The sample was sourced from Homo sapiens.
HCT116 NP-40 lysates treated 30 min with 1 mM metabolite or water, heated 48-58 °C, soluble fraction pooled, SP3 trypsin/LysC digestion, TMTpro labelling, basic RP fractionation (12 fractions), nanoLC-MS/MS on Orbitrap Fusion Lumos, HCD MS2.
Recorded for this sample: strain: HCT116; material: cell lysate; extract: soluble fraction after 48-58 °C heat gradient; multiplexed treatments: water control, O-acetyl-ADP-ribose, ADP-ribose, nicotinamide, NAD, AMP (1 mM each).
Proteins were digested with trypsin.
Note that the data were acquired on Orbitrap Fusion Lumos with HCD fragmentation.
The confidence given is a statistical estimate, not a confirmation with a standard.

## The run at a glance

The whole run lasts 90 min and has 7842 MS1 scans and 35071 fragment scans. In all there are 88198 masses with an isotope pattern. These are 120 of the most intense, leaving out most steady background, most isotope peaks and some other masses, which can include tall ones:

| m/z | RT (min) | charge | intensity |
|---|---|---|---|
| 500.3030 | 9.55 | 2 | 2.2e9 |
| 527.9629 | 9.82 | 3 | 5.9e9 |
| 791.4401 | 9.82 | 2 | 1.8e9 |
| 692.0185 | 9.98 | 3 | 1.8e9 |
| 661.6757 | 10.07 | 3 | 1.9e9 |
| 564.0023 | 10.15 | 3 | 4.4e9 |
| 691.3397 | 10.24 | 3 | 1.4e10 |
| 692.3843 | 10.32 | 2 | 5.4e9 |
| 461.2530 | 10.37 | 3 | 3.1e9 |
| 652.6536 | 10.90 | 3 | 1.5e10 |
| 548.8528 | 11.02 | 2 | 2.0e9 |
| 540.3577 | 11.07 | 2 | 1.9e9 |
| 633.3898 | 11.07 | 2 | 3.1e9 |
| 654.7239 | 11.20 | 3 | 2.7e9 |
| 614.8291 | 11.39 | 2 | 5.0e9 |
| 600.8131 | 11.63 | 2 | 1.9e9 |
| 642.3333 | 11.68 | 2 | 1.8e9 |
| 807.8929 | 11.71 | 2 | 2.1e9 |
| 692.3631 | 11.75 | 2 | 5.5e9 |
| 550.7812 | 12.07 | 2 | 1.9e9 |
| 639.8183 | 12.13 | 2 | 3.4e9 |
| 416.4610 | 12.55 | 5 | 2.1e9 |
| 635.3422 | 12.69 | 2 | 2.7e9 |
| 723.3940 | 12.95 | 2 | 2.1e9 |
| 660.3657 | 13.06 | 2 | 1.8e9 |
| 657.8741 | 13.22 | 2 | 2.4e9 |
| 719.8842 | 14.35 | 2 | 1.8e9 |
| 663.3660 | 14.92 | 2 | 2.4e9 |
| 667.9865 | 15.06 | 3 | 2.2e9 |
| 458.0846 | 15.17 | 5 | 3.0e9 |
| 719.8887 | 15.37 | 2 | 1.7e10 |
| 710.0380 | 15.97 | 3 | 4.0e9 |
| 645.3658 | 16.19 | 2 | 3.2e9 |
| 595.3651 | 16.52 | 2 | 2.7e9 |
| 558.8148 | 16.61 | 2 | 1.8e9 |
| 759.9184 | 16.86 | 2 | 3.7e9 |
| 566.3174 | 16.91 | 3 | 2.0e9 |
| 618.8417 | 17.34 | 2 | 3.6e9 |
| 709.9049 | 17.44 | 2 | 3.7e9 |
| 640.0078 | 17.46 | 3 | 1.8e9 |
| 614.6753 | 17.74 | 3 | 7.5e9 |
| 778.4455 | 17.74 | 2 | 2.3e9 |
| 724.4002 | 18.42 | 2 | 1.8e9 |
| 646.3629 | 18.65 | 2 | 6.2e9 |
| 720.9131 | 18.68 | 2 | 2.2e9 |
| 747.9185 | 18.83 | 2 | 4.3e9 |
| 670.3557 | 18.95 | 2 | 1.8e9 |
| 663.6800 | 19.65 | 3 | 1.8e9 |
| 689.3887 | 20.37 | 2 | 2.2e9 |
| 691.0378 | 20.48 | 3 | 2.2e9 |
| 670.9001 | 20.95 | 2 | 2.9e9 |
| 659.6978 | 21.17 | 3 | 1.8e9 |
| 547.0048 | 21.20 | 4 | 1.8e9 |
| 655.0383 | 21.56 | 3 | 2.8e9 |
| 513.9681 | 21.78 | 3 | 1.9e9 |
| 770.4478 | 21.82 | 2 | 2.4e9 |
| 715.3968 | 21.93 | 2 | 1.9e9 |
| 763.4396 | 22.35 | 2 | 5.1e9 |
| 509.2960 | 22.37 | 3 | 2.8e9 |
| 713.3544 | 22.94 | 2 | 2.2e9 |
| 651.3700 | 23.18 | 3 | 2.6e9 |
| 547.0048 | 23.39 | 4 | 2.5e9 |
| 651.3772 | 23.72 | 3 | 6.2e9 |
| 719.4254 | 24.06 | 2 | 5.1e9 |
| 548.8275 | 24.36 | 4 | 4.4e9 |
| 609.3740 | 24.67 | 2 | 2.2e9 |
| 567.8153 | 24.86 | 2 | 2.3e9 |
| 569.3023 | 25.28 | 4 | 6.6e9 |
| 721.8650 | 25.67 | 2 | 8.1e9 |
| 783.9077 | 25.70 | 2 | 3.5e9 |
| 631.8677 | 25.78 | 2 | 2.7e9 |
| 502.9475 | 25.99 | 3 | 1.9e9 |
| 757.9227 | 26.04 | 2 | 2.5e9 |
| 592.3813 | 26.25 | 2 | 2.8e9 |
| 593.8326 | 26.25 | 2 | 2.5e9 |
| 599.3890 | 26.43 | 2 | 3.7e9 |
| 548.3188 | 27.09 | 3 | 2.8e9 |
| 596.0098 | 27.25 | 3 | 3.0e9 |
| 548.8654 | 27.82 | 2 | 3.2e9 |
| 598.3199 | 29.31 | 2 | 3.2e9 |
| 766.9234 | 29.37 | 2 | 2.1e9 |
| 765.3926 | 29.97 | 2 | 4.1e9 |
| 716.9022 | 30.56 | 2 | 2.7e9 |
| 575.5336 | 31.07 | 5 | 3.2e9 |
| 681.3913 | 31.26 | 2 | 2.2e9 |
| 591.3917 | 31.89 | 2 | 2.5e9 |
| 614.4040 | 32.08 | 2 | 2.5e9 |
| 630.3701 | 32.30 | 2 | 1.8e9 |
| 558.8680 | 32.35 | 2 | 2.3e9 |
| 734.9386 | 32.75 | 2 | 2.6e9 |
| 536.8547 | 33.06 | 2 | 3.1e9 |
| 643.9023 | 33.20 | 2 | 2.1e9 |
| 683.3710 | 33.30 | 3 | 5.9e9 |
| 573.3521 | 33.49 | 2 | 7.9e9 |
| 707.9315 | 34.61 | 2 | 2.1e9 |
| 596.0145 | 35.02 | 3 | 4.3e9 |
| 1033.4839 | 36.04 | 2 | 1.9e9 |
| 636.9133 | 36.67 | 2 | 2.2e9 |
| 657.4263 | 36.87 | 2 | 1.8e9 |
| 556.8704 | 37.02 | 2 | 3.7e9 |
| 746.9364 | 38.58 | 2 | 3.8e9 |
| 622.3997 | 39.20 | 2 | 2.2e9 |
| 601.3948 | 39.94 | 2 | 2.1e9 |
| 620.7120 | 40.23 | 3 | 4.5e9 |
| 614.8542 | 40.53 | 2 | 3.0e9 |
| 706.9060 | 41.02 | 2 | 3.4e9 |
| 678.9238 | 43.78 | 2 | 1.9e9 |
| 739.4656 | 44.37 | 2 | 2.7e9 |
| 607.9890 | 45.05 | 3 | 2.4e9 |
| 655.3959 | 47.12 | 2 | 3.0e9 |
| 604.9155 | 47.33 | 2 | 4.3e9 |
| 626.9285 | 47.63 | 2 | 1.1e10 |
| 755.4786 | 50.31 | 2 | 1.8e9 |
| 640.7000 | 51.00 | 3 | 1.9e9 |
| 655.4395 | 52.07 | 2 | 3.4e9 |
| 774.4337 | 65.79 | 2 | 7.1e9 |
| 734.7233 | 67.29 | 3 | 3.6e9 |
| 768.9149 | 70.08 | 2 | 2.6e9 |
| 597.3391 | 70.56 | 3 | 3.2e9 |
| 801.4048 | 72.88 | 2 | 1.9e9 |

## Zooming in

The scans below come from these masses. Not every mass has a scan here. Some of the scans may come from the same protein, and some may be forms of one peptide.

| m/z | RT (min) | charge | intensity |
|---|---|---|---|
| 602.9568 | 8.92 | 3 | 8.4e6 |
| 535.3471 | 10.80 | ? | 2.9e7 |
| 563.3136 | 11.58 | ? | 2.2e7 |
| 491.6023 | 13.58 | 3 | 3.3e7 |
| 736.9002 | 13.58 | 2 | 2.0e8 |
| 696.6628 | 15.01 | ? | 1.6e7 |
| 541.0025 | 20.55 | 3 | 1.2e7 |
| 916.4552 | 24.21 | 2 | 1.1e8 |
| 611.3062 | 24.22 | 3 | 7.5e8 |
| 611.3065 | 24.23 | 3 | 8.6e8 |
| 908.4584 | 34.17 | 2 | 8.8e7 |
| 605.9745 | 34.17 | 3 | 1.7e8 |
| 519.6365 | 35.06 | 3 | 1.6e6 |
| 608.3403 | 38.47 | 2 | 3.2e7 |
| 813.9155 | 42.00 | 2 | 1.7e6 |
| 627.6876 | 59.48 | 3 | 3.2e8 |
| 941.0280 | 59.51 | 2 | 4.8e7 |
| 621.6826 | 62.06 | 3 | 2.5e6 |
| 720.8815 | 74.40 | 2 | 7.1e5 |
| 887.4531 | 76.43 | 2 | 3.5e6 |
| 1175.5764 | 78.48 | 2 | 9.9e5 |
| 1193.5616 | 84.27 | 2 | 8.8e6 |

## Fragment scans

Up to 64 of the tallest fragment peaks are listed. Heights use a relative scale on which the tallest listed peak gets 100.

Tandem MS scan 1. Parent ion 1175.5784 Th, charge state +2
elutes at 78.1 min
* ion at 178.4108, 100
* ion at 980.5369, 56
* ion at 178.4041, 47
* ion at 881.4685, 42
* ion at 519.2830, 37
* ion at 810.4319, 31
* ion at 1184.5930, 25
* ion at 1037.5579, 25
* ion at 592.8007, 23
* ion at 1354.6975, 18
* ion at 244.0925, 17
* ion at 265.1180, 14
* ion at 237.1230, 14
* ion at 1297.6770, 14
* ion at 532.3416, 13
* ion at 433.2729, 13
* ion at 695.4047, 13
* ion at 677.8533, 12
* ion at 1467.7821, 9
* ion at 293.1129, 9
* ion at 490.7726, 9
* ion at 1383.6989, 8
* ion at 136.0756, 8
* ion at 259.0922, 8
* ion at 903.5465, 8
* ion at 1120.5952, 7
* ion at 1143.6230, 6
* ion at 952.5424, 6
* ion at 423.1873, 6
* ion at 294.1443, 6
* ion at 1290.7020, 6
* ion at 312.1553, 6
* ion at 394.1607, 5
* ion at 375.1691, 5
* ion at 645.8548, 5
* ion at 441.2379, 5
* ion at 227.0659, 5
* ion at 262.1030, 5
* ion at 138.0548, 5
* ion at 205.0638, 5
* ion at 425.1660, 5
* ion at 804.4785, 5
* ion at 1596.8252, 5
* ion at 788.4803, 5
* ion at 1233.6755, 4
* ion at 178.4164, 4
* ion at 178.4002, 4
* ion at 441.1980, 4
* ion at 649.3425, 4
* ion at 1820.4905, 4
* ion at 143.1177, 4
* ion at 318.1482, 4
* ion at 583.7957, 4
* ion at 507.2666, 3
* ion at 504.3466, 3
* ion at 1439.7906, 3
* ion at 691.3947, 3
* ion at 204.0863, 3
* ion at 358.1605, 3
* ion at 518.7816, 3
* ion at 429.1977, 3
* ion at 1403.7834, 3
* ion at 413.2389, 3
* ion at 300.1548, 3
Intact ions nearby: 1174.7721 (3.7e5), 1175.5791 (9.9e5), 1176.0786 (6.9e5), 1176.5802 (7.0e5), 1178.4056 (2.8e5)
Assignment: [+304.2071]-QVYDAVGM[+15.9949]LGIEEVTYEN [high, 99%]
Matched peaks: 136.0756: immonium Y, 205.0638: internal GM[+15.9949], 237.1230: internal TY-CO, 244.0925: y2-H2O, 259.0922: internal EE, 262.1030: y2, 265.1180: internal TY, 293.1129: internal YE, 300.1548: internal GIE, 318.1482: internal GM[+15.9949]L, 358.1605: internal EEV, 375.1691: internal AVGM[+15.9949], 394.1607: internal TYE, 413.2389: internal LGIE, 425.1660: y3, 429.1977: internal GIEE, 433.2729: b1, 504.3466: a2, 532.3416: b2, 695.4047: b3, 810.4319: b4, 881.4685: b5, 952.5424: a6, 980.5369: b6, 1037.5579: b7, 1120.5952: b8-CH4SO, 1184.5930: b8, 1233.6755: b9-CH4SO, 1290.7020: b10-CH4SO, 1297.6770: b9, 1354.6975: b10, 1403.7834: b11-CH4SO, 1439.7906: a11, 1467.7821: b11, 1596.8252: b12

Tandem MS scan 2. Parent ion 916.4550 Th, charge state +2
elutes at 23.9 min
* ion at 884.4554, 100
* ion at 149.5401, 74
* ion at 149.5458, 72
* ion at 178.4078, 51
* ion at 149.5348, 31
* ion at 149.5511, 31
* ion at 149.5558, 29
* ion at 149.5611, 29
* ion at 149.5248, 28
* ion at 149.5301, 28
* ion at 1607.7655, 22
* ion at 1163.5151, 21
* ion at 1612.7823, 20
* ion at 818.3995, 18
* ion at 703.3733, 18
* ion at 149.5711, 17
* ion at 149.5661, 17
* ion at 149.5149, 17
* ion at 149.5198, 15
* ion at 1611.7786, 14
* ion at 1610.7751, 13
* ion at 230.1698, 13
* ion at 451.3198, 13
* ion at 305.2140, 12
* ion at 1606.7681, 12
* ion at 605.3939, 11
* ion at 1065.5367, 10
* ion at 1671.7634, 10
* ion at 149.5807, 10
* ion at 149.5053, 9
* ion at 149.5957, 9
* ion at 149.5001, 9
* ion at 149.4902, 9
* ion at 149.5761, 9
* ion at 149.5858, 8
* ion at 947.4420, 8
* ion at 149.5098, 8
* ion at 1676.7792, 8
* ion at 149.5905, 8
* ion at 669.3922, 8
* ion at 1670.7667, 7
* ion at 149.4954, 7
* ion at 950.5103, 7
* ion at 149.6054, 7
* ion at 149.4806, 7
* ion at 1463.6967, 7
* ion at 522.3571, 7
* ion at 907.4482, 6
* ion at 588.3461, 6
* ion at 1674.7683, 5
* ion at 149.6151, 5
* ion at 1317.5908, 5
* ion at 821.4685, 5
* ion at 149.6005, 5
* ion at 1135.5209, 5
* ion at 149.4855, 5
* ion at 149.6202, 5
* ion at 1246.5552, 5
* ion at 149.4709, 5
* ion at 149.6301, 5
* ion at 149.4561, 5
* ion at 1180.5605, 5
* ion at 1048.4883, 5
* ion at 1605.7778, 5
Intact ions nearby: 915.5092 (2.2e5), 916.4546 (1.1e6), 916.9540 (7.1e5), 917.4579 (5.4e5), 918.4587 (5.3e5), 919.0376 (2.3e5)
Assignment: [+304.2071]-PWDDETDM[+15.9949]AK[+304.2071] [fairly high, 90%]
Matched peaks: 305.2140: intact tag, 451.3198: y1, 522.3571: y2, 588.3461: b2, 605.3939: y3-CH4SO, 669.3922: y3, 703.3733: b3, 818.3995: b4, 821.4685: y5-CH4SO, 884.4554: precursor-CH4SO 2+, 907.4482: precursor-H2O 2+, 947.4420: b5, 950.5103: y6-CH4SO, 1048.4883: b6, 1065.5367: y7-CH4SO, 1135.5209: a7, 1163.5151: b7, 1180.5605: y8-CH4SO, 1246.5552: b8-CH4SO, 1317.5908: b9-CH4SO

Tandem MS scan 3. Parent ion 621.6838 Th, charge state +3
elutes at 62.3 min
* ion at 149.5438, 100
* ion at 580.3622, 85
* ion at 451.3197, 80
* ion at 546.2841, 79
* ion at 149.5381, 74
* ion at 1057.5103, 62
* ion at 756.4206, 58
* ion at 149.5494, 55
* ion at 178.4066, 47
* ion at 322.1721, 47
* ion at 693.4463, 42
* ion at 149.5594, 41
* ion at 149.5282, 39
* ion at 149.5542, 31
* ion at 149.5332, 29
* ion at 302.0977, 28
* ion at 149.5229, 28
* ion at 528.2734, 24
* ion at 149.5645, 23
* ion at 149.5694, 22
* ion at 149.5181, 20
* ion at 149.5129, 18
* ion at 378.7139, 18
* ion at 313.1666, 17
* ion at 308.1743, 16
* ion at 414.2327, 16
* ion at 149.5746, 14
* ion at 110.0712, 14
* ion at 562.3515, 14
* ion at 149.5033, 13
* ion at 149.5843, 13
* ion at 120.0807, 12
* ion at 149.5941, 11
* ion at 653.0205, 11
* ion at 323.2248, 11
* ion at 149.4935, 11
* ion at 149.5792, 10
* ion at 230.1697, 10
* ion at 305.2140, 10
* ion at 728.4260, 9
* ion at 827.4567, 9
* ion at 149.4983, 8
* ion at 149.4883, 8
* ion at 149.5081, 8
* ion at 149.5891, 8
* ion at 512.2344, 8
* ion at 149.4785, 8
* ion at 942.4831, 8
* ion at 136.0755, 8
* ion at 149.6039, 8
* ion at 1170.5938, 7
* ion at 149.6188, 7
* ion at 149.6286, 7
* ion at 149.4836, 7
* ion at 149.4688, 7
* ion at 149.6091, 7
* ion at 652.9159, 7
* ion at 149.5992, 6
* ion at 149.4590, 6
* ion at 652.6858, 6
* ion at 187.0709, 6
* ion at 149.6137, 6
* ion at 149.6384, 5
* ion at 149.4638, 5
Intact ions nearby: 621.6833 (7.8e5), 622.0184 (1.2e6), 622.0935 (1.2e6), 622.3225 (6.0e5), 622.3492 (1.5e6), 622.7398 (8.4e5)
Assignment: [+304.2071]-D[-18.0106]GSPIADDLLEK[+304.2071] [low, 55%]; else [+304.2071]-DGS[-18.0106]PIADDLLEK[+304.2071] [very low, 35%]
The doubt is over which residue is modified.
Matched peaks (first sequence): 302.0977: internal ADD, 305.2140: intact tag, 451.3197: y1, 512.2344: internal PIADD, 528.2734: b3-H2O, 546.2841: b3, 562.3515: y2-H2O, 580.3622: y2, 693.4463: y3, 728.4260: a5, 756.4206: b5, 827.4567: b6, 942.4831: b7, 1057.5103: b8, 1170.5938: b9

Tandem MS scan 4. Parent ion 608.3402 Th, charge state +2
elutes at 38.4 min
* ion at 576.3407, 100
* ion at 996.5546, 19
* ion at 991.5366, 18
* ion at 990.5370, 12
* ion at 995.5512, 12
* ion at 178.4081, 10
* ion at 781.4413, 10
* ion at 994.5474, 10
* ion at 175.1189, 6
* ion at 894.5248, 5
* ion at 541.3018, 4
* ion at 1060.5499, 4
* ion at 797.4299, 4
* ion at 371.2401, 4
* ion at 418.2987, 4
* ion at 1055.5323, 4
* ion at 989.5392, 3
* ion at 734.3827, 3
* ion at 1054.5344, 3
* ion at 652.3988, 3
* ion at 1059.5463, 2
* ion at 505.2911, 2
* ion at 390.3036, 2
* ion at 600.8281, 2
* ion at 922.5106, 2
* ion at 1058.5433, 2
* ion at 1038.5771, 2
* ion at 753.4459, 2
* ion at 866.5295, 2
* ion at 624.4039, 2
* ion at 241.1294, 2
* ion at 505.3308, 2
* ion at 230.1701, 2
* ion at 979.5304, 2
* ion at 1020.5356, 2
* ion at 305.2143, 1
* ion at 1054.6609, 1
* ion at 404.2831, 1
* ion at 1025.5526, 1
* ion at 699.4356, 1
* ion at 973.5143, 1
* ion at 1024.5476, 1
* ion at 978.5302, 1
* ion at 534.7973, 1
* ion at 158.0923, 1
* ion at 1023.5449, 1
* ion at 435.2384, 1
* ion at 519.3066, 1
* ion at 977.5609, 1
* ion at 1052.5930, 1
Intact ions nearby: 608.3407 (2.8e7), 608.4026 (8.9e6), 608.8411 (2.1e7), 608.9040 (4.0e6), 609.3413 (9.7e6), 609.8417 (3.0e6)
Assignment: [+304.2071]-ISFELM[+15.9949]R [fairly high, 90%]
Matched peaks: 158.0923: y1-NH3, 175.1189: y1, 305.2143: intact tag, 371.2401: y3-CH4SO, 390.3036: a1, 418.2987: b1, 435.2384: y3, 505.3308: b2, 576.3407: precursor-CH4SO 2+, 624.4039: a3, 652.3988: b3, 734.3827: y6-CH4SO, 753.4459: a4, 781.4413: b4, 866.5295: a5, 894.5248: b5, 977.5609: b6-CH4SO, 1023.5449: b6-H2O, 1024.5476: b6-H2O M+1, 1025.5526: b6-H2O M+2

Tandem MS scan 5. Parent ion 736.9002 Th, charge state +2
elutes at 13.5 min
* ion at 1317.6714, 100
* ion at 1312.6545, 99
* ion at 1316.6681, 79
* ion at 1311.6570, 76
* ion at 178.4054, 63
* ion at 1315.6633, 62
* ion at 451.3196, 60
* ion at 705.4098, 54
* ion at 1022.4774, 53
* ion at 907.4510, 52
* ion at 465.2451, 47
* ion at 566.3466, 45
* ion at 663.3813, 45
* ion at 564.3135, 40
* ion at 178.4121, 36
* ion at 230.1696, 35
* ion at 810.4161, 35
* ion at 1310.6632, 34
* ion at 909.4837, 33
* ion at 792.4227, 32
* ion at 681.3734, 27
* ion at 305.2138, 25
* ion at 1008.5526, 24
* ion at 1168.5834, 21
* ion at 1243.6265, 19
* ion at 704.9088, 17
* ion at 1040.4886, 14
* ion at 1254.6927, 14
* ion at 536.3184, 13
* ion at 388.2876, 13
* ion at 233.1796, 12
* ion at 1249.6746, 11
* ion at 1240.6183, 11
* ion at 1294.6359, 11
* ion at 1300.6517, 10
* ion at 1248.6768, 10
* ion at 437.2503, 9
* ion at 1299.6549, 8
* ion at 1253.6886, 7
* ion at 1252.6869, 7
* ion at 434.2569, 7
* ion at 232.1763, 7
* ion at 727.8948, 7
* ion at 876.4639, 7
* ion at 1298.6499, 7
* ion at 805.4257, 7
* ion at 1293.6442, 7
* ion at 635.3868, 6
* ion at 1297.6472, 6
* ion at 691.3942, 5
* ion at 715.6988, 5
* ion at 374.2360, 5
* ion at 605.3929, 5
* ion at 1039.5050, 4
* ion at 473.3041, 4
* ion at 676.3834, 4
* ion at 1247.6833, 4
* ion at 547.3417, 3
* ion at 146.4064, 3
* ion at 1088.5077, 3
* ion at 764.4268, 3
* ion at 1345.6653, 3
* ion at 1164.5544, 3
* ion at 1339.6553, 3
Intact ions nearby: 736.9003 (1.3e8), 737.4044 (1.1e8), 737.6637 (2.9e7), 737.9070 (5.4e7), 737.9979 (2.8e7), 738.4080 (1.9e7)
Assignment: [+304.2071]-C[+57.0215]VVEDDK[+304.2071] [high, 99%]
Matched peaks: 305.2138: intact tag, 437.2503: a1, 451.3196: y1, 465.2451: b1, 536.3184: a2, 564.3135: b2, 566.3466: y2, 635.3868: a3, 663.3813: b3, 681.3734: y3, 727.8948: precursor-H2O 2+, 764.4268: a4, 792.4227: b4, 810.4161: y4, 907.4510: b5, 909.4837: y5, 1008.5526: y6, 1022.4774: b6

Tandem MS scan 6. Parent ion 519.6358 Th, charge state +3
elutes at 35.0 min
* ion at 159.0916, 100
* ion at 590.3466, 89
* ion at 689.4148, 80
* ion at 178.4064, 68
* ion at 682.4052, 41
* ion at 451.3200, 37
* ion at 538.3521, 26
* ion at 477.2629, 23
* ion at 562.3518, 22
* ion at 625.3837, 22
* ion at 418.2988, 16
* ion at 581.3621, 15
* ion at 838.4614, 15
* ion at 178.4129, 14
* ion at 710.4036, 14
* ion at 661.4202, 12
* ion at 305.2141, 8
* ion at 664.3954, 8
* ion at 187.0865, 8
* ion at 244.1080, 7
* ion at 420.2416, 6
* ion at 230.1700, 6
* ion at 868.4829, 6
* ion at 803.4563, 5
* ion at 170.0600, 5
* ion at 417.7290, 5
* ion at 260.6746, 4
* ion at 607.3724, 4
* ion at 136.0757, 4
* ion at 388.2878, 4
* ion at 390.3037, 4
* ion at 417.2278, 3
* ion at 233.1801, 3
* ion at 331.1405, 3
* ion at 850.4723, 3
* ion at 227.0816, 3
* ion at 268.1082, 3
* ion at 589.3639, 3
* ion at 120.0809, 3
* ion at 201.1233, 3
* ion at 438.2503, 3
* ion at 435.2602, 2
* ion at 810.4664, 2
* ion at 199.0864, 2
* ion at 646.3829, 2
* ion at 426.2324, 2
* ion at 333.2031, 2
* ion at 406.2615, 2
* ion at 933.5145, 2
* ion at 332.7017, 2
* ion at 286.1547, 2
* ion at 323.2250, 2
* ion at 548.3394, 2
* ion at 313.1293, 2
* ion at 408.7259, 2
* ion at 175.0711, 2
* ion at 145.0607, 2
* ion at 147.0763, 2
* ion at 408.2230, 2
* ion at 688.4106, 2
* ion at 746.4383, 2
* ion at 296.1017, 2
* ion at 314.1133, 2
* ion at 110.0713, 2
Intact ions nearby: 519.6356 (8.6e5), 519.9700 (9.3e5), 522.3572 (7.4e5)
Assignment: [+304.2071]-DGLVWGSSK[+304.2071] [high, 99%]
Matched peaks: 145.0607: internal GS, 147.0763: internal SS-CO, 159.0916: immonium W, 175.0711: internal SS, 244.1080: internal WG, 260.6746: y2-H2O 2+, 286.1547: internal VW, 305.2141: intact tag, 313.1293: internal WGS-H2O, 331.1405: internal WGS, 332.7017: y4-H2O 2+, 420.2416: b1, 426.2324: y5-NH3 2+, 451.3200: y1, 477.2629: b2, 538.3521: y2, 562.3518: a3, 590.3466: b3, 607.3724: y3-H2O, 625.3837: y3, 661.4202: a4, 664.3954: y4-H2O, 682.4052: y4, 689.4148: b4, 850.4723: y5-H2O, 868.4829: y5

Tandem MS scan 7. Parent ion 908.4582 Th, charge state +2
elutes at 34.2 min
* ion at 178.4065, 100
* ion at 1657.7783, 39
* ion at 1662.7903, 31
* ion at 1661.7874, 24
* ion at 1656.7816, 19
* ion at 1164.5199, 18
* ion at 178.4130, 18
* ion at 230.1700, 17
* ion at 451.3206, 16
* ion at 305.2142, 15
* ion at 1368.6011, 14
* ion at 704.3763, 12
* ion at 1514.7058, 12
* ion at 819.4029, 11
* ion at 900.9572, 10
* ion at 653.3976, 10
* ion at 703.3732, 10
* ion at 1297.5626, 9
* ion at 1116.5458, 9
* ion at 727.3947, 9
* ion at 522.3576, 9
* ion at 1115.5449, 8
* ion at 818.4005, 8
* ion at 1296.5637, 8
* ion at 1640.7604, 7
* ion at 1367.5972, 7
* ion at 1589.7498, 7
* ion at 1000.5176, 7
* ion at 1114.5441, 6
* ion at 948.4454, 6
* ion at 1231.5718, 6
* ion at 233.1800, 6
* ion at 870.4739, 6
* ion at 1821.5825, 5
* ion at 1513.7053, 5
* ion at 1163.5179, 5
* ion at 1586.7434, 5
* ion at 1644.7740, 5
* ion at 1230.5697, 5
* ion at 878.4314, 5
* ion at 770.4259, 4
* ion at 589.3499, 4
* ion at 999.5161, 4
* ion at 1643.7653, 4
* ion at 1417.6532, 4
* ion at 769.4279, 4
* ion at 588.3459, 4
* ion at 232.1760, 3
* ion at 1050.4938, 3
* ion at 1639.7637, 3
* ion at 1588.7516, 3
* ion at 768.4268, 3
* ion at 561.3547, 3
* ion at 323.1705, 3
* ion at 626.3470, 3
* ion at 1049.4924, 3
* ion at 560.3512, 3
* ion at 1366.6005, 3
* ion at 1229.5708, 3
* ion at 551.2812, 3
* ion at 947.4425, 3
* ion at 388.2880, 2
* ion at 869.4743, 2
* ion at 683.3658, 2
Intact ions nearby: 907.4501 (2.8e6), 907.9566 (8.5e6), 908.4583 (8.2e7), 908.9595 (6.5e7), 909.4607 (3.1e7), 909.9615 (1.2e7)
Relative to scan 2, the neutral mass is about 15.99 Da lighter. The peaks in common include that scan's b2, b3, b4, b5, b7, y1 and y2. Shifted by that mass: scan 2's y3 to 653.3976.
Assignment: [+304.2071]-PWDDETDMAK[+304.2071] [fairly high, 90%]
Matched peaks: 305.2142: intact tag, 451.3206: y1, 522.3576: y2, 560.3512: a2, 588.3459: b2, 653.3976: y3, 703.3732: b3, 768.4268: y4, 818.4005: b4, 869.4743: y5, 947.4425: b5, 1163.5179: b7

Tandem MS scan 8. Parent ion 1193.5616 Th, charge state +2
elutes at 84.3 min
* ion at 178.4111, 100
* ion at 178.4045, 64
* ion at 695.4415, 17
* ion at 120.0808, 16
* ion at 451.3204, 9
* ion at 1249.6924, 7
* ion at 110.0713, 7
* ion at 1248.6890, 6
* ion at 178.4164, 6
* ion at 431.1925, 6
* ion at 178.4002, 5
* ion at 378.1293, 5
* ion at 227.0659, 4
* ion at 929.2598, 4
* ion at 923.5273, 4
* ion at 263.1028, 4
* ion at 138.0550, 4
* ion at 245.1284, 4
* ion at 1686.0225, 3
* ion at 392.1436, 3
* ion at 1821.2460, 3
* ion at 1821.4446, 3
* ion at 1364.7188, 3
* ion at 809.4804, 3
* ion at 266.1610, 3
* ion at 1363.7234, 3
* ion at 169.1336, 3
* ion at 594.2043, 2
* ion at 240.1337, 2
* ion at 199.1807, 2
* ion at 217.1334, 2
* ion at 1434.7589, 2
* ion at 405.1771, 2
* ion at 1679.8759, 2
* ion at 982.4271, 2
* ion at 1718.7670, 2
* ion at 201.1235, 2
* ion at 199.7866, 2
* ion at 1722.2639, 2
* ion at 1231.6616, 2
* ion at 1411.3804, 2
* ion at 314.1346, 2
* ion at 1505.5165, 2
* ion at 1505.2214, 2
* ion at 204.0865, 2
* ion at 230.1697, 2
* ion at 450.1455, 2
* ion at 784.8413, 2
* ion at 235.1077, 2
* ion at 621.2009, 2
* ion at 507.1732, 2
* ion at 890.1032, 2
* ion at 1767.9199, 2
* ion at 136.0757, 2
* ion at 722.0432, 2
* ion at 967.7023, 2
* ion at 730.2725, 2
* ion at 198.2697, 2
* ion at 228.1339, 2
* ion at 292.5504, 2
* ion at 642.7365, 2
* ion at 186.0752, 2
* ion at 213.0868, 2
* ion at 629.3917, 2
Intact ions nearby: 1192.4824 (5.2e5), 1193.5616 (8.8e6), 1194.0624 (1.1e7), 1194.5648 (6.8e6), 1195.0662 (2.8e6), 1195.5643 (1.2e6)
Assignment: [+42.0106]-SDFDSNPFADPDLNNPFK[+304.2071] [high, 99%]
Matched peaks: 120.0808: immonium F, 227.0659: b2-H2O, 392.1436: b3, 451.3204: y1, 507.1732: b4, 594.2043: b5, 695.4415: y3, 809.4804: y4, 923.5273: y5, 1231.6616: y8-NH3, 1248.6890: y8, 1249.6924: y8 M+1, 1363.7234: y9, 1364.7188: y9 M+1, 1434.7589: y10

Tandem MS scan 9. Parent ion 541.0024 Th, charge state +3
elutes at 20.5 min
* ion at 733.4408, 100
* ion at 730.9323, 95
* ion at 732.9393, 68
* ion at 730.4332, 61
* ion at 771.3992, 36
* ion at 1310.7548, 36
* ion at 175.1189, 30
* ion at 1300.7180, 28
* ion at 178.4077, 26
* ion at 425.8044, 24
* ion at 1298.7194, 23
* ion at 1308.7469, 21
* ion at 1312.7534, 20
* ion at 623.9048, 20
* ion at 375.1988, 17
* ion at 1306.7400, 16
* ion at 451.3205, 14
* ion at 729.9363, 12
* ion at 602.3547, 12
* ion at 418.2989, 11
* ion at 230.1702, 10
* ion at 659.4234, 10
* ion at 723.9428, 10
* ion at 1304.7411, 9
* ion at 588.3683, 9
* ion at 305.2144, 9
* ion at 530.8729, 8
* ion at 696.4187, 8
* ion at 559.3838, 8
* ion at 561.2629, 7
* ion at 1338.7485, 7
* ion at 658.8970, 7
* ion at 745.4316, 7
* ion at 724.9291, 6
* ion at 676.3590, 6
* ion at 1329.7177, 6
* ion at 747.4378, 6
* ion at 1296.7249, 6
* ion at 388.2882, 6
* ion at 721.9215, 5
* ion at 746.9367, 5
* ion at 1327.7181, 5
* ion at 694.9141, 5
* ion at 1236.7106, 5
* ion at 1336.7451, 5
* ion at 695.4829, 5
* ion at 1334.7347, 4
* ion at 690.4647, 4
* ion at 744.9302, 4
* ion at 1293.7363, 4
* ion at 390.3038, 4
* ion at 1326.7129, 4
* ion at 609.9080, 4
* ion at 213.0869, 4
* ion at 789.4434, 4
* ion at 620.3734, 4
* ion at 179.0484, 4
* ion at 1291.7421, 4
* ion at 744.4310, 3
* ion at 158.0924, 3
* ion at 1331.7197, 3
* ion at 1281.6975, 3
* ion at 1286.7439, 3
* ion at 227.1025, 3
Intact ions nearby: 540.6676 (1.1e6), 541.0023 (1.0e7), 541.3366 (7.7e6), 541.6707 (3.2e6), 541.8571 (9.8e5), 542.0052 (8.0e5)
Assignment: [+304.2071]-LK[+304.2071]PLGEAER [high, 99%]
Matched peaks: 158.0924: y1-NH3, 175.1189: y1, 305.2144: intact tag, 375.1988: y3, 390.3038: a1, 418.2989: b1, 425.8044: b2 2+, 530.8729: b4 2+, 559.3838: b5 2+, 561.2629: y5, 602.3547: y8 2+, 623.9048: b6 2+, 659.4234: b7 2+, 723.9428: b8 2+, 771.3992: y7

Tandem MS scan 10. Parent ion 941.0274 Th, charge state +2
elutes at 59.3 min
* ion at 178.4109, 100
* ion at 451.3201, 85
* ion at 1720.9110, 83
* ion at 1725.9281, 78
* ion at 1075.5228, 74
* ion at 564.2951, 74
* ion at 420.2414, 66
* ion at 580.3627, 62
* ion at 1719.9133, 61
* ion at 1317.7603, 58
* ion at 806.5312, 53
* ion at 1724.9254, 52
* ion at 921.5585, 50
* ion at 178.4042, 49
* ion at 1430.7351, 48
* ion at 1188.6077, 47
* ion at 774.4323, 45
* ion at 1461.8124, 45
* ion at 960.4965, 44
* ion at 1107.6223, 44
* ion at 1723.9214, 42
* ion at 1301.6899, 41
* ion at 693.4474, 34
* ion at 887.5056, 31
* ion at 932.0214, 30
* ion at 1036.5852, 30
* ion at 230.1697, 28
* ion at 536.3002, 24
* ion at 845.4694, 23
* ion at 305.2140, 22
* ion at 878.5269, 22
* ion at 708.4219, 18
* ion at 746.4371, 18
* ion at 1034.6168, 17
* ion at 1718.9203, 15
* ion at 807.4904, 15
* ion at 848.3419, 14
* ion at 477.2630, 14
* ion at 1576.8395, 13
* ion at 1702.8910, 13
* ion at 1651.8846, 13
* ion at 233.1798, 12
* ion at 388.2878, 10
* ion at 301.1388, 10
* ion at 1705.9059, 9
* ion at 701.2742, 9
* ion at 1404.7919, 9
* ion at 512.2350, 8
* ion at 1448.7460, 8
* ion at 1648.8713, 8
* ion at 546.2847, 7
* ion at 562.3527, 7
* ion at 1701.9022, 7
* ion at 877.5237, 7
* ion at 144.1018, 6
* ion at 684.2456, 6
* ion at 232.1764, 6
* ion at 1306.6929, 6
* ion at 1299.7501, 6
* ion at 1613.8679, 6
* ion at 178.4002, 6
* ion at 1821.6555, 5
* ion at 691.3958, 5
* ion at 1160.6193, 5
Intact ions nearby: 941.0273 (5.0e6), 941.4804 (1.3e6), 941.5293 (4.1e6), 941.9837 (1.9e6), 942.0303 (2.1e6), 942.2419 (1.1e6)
Assignment: [+304.2071]-DGSPIADDLLEK[+304.2071] [high, 99%]
Matched peaks: 305.2140: intact tag, 420.2414: b1, 451.3201: y1, 477.2630: b2, 512.2350: internal PIADD, 536.3002: a3, 546.2847: b3-H2O, 562.3527: y2-H2O, 564.2951: b3, 580.3627: y2, 693.4474: y3, 746.4371: a5, 774.4323: b5, 806.5312: y4, 845.4694: b6, 921.5585: y5, 932.0214: precursor-H2O 2+, 960.4965: b7, 1036.5852: y6, 1075.5228: b8, 1107.6223: y7, 1160.6193: a9, 1188.6077: b9, 1299.7501: y9-H2O, 1301.6899: b10, 1317.7603: y9, 1404.7919: y10, 1430.7351: b11, 1461.8124: y11

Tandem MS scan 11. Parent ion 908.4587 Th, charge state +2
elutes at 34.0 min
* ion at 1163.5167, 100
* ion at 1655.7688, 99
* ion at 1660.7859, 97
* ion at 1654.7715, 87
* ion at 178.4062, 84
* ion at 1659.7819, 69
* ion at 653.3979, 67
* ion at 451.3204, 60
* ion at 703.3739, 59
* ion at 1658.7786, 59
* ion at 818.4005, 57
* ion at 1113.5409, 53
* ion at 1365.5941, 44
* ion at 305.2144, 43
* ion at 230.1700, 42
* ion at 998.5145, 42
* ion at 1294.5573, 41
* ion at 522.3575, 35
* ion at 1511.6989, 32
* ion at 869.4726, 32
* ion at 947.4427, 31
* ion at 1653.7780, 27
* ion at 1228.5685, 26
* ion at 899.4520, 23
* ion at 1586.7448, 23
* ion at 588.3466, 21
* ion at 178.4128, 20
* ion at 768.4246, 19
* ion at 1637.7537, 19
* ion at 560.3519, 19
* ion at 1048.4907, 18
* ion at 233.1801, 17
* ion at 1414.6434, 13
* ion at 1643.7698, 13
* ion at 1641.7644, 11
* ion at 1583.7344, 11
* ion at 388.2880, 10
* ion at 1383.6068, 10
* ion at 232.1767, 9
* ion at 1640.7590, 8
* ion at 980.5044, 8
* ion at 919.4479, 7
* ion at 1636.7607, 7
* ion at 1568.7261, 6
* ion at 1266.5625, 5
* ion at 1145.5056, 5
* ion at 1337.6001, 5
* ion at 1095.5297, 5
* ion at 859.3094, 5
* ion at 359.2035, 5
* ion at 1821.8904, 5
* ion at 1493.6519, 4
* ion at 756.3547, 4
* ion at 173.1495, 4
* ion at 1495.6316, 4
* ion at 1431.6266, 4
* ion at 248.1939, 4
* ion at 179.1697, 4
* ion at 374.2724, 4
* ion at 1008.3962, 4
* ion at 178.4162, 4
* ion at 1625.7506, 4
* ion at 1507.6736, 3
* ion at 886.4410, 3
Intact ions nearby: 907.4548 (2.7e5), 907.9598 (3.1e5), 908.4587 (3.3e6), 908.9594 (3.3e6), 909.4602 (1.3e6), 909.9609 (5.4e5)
The same precursor as scan 7 and at about the same time. Shared peaks include scan 7's b4, b5, b7, y1, y2, y3, y4 and y5.
Assignment: [+304.2071]-PWDDETDMAK[+304.2071] [high, 99%]
Matched peaks: 305.2144: intact tag, 374.2724: a1, 451.3204: y1, 522.3575: y2, 560.3519: a2, 588.3466: b2, 653.3979: y3, 703.3739: b3, 768.4246: y4, 818.4005: b4, 869.4726: y5, 899.4520: precursor-H2O 2+, 919.4479: a5, 947.4427: b5, 980.5044: y6-H2O, 998.5145: y6, 1048.4907: b6, 1095.5297: y7-H2O, 1113.5409: y7, 1145.5056: b7-H2O, 1163.5167: b7, 1228.5685: y8, 1266.5625: a8, 1294.5573: b8, 1337.6001: a9, 1365.5941: b9, 1414.6434: y9

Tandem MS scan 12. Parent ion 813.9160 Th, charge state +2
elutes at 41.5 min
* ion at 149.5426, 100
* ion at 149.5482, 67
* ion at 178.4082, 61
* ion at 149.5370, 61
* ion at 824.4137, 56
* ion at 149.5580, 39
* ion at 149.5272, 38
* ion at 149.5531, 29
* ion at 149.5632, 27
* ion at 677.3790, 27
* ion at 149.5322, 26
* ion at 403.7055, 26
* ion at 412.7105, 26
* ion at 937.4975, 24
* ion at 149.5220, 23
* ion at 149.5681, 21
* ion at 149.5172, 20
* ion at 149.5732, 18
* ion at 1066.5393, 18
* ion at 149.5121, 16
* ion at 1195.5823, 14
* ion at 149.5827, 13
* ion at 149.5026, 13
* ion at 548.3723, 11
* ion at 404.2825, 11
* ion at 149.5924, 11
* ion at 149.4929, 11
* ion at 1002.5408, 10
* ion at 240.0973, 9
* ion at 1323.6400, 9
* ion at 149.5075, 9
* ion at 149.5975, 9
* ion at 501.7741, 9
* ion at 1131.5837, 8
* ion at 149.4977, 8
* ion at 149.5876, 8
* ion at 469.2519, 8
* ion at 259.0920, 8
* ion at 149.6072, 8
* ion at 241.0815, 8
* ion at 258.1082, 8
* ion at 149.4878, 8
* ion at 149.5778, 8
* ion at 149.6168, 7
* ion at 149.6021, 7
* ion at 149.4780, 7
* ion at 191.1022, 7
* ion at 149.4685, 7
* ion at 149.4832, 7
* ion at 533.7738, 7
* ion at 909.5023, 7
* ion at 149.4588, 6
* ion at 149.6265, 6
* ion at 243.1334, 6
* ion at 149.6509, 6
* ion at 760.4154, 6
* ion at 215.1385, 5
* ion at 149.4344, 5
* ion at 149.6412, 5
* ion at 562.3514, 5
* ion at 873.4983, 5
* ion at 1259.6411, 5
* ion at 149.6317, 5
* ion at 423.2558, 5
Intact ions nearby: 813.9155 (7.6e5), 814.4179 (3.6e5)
Assignment: [+304.2071]-VGTDM[+15.9949]LEEQITA [high, 99%]
Matched peaks: 191.1022: y2, 404.2825: b1, 562.3514: b3, 677.3790: b4, 760.4154: b5-CH4SO, 824.4137: b5, 873.4983: b6-CH4SO, 909.5023: a6, 937.4975: b6, 1002.5408: b7-CH4SO, 1066.5393: b7, 1131.5837: b8-CH4SO, 1195.5823: b8, 1259.6411: b9-CH4SO, 1323.6400: b9

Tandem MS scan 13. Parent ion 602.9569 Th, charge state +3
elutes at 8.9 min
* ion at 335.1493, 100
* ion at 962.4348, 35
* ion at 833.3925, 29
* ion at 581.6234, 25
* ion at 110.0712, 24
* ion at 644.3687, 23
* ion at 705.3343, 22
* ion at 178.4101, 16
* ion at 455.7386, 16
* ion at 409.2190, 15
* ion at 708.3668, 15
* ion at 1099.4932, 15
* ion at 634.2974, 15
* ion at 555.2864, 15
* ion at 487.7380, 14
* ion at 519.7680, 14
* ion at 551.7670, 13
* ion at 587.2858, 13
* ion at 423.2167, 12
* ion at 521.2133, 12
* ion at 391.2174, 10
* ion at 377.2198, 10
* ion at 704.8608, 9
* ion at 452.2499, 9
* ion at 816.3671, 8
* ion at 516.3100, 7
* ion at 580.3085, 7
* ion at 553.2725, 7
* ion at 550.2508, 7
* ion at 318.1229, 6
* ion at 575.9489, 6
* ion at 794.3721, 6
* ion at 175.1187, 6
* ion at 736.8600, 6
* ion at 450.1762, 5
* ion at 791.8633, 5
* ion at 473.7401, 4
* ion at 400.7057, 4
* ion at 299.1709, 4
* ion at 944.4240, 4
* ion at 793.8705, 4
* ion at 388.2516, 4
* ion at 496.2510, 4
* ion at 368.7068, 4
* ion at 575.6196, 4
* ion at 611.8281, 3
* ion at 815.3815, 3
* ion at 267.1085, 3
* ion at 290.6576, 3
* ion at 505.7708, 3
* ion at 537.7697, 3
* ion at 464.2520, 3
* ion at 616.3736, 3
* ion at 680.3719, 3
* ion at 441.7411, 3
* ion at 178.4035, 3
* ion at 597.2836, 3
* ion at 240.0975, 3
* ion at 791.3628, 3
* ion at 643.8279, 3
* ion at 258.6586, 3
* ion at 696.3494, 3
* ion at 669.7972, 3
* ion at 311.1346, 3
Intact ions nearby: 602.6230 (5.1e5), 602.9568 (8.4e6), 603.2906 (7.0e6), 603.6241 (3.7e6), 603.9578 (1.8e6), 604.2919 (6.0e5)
Assignment: [+304.2071]-M[+15.9949]QQHEQALADC[+57.0215]R [high, 99%]
Matched peaks: 110.0712: immonium H, 175.1187: y1, 267.1085: internal HE, 318.1229: y2-NH3, 335.1493: y2, 423.2167: b4 2+, 450.1762: y3, 452.2499: b1, 487.7380: b5 2+, 516.3100: b2-CH4SO, 521.2133: y4, 550.2508: y9 2+, 551.7670: b6 2+, 580.3085: b2, 581.6234: precursor-CH4SO 3+, 587.2858: b7 2+, 597.2836: precursor-NH3 3+, 634.2974: y5, 643.8279: b8 2+, 644.3687: b3-CH4SO, 669.7972: y11-NH3 2+, 680.3719: a3, 705.3343: y6, 708.3668: b3, 736.8600: b10 2+, 815.3815: y7-H2O, 816.3671: y7-NH3, 833.3925: y7, 944.4240: y8-H2O, 962.4348: y8, 1099.4932: y9

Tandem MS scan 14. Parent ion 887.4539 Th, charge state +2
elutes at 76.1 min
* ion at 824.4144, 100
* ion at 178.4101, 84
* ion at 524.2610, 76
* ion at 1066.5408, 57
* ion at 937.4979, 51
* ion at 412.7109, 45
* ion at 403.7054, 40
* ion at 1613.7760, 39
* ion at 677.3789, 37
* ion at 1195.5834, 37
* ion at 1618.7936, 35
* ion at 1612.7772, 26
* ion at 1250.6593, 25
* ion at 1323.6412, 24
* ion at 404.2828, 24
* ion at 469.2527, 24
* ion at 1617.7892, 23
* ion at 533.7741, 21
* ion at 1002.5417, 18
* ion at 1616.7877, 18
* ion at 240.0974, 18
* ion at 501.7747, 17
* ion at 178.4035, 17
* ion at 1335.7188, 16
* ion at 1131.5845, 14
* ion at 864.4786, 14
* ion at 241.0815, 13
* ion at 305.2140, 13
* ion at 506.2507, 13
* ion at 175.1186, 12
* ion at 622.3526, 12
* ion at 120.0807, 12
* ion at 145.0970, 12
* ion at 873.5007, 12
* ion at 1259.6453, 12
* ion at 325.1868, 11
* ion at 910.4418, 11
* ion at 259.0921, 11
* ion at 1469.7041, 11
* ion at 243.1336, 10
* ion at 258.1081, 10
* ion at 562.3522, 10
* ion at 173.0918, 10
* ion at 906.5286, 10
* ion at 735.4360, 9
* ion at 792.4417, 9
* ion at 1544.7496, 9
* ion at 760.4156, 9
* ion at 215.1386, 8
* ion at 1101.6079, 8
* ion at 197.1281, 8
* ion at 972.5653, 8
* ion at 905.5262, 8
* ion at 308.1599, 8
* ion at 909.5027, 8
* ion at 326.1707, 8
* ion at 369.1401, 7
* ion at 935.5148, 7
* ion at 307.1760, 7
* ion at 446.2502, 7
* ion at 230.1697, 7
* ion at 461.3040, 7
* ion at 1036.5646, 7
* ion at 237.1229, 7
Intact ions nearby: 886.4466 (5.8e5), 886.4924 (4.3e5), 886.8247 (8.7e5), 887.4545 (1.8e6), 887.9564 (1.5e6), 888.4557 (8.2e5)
Relative to scan 12, this peptide measures about 147.08 Da heavier. Shared peaks include that scan's b1, b3, b4, b5, b6, b7, b8 and b9.
Assignment: [+304.2071]-VGTDM[+15.9949]LEEQITAF [fairly high, 90%]
Matched peaks: 120.0807: immonium F, 237.1229: y2, 305.2140: intact tag, 404.2828: b1, 461.3040: b2, 562.3522: b3, 677.3789: b4, 760.4156: b5-CH4SO, 824.4144: b5, 873.5007: b6-CH4SO, 909.5027: a6, 937.4979: b6, 1002.5417: b7-CH4SO, 1066.5408: b7, 1131.5845: b8-CH4SO, 1195.5834: b8, 1259.6453: b9-CH4SO, 1323.6412: b9

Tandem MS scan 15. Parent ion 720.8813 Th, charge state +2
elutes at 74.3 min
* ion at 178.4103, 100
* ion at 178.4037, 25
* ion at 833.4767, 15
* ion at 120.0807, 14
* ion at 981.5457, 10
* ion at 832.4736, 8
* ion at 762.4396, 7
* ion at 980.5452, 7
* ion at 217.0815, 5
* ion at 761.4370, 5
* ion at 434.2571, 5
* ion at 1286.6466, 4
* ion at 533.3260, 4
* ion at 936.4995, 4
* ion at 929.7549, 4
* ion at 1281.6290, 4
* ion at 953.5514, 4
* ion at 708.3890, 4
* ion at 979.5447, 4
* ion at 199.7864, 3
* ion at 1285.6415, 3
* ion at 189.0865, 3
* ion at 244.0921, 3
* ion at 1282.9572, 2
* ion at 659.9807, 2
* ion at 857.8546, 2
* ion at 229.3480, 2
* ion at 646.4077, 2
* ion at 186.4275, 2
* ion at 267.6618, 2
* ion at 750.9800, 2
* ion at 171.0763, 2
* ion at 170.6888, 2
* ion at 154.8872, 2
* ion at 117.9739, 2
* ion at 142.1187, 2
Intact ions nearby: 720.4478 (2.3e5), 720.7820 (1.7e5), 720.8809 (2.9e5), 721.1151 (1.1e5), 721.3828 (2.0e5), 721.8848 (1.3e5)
Assignment: [+304.2071]-EVIDAFISEN [fairly high, 85%]
Matched peaks: 120.0807: immonium F, 244.0921: y2-H2O, 434.2571: b1, 533.3260: b2, 646.4077: b3, 761.4370: b4, 832.4736: b5, 979.5447: b6

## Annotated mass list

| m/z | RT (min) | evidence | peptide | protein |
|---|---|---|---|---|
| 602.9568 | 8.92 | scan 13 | [+304.2071]-M[+15.9949]QQHEQALADC[+57.0215]R | STUB1 |
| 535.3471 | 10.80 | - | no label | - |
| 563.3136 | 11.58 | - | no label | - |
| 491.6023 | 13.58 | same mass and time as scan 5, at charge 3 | [+304.2071]-C[+57.0215]VVEDDK[+304.2071] | EEF1B2 (or a close relative) |
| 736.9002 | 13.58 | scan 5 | [+304.2071]-C[+57.0215]VVEDDK[+304.2071] | EEF1B2 (or a close relative) |
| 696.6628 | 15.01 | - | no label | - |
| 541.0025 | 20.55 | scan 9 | [+304.2071]-LK[+304.2071]PLGEAER | NLN |
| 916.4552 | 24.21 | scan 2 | [+304.2071]-PWDDETDM[+15.9949]AK[+304.2071] | EEF1B2 |
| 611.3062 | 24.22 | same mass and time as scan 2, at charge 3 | [+304.2071]-PWDDETDM[+15.9949]AK[+304.2071] | EEF1B2 |
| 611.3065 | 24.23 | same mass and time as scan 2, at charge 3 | [+304.2071]-PWDDETDM[+15.9949]AK[+304.2071] | EEF1B2 |
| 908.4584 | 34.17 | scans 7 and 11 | [+304.2071]-PWDDETDMAK[+304.2071] | EEF1B2 |
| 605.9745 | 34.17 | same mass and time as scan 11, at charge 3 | [+304.2071]-PWDDETDMAK[+304.2071] | EEF1B2 |
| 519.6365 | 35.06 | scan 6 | [+304.2071]-DGLVWGSSK[+304.2071] | EEF1B2 |
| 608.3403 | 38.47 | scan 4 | [+304.2071]-ISFELM[+15.9949]R | STUB1 |
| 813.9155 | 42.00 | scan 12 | [+304.2071]-VGTDM[+15.9949]LEEQITA | EEF1B2 |
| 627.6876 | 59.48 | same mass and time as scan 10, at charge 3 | [+304.2071]-DGSPIADDLLEK[+304.2071] | NLN |
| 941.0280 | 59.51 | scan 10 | [+304.2071]-DGSPIADDLLEK[+304.2071] | NLN |
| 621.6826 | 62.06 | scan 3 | [+304.2071]-D[-18.0106]GSPIADDLLEK[+304.2071] (site uncertain) | NLN |
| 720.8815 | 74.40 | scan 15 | [+304.2071]-EVIDAFISEN | STUB1 |
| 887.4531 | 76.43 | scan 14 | [+304.2071]-VGTDM[+15.9949]LEEQITAF | EEF1B2 |
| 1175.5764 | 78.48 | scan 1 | [+304.2071]-QVYDAVGM[+15.9949]LGIEEVTYEN | NLN |
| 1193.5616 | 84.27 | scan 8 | [+42.0106]-SDFDSNPFADPDLNNPFK[+304.2071] | SCAMP1 |

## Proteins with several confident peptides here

- Scans 1, 3, 9 and 10: 3 peptides of Neurolysin, mitochondrial (NLN, Q9BYT8). These scans cover residues 70-87, 326-334 and 551-562 of its 704 residues.
- Scans 2, 5, 6, 7, 11, 12 and 14: 5 peptides of Elongation factor 1-beta (EEF1B2, P24534). These scans cover residues 148-157, 168-176 and 191-210 of its 225 residues. 1 of the peptides could also come from a close relative.
- Scans 4, 13 and 15: 3 peptides of E3 ubiquitin-protein ligase CHIP (STUB1, Q9UNE7). These scans cover residues 73-84, 235-241 and 288-297 of its 303 residues.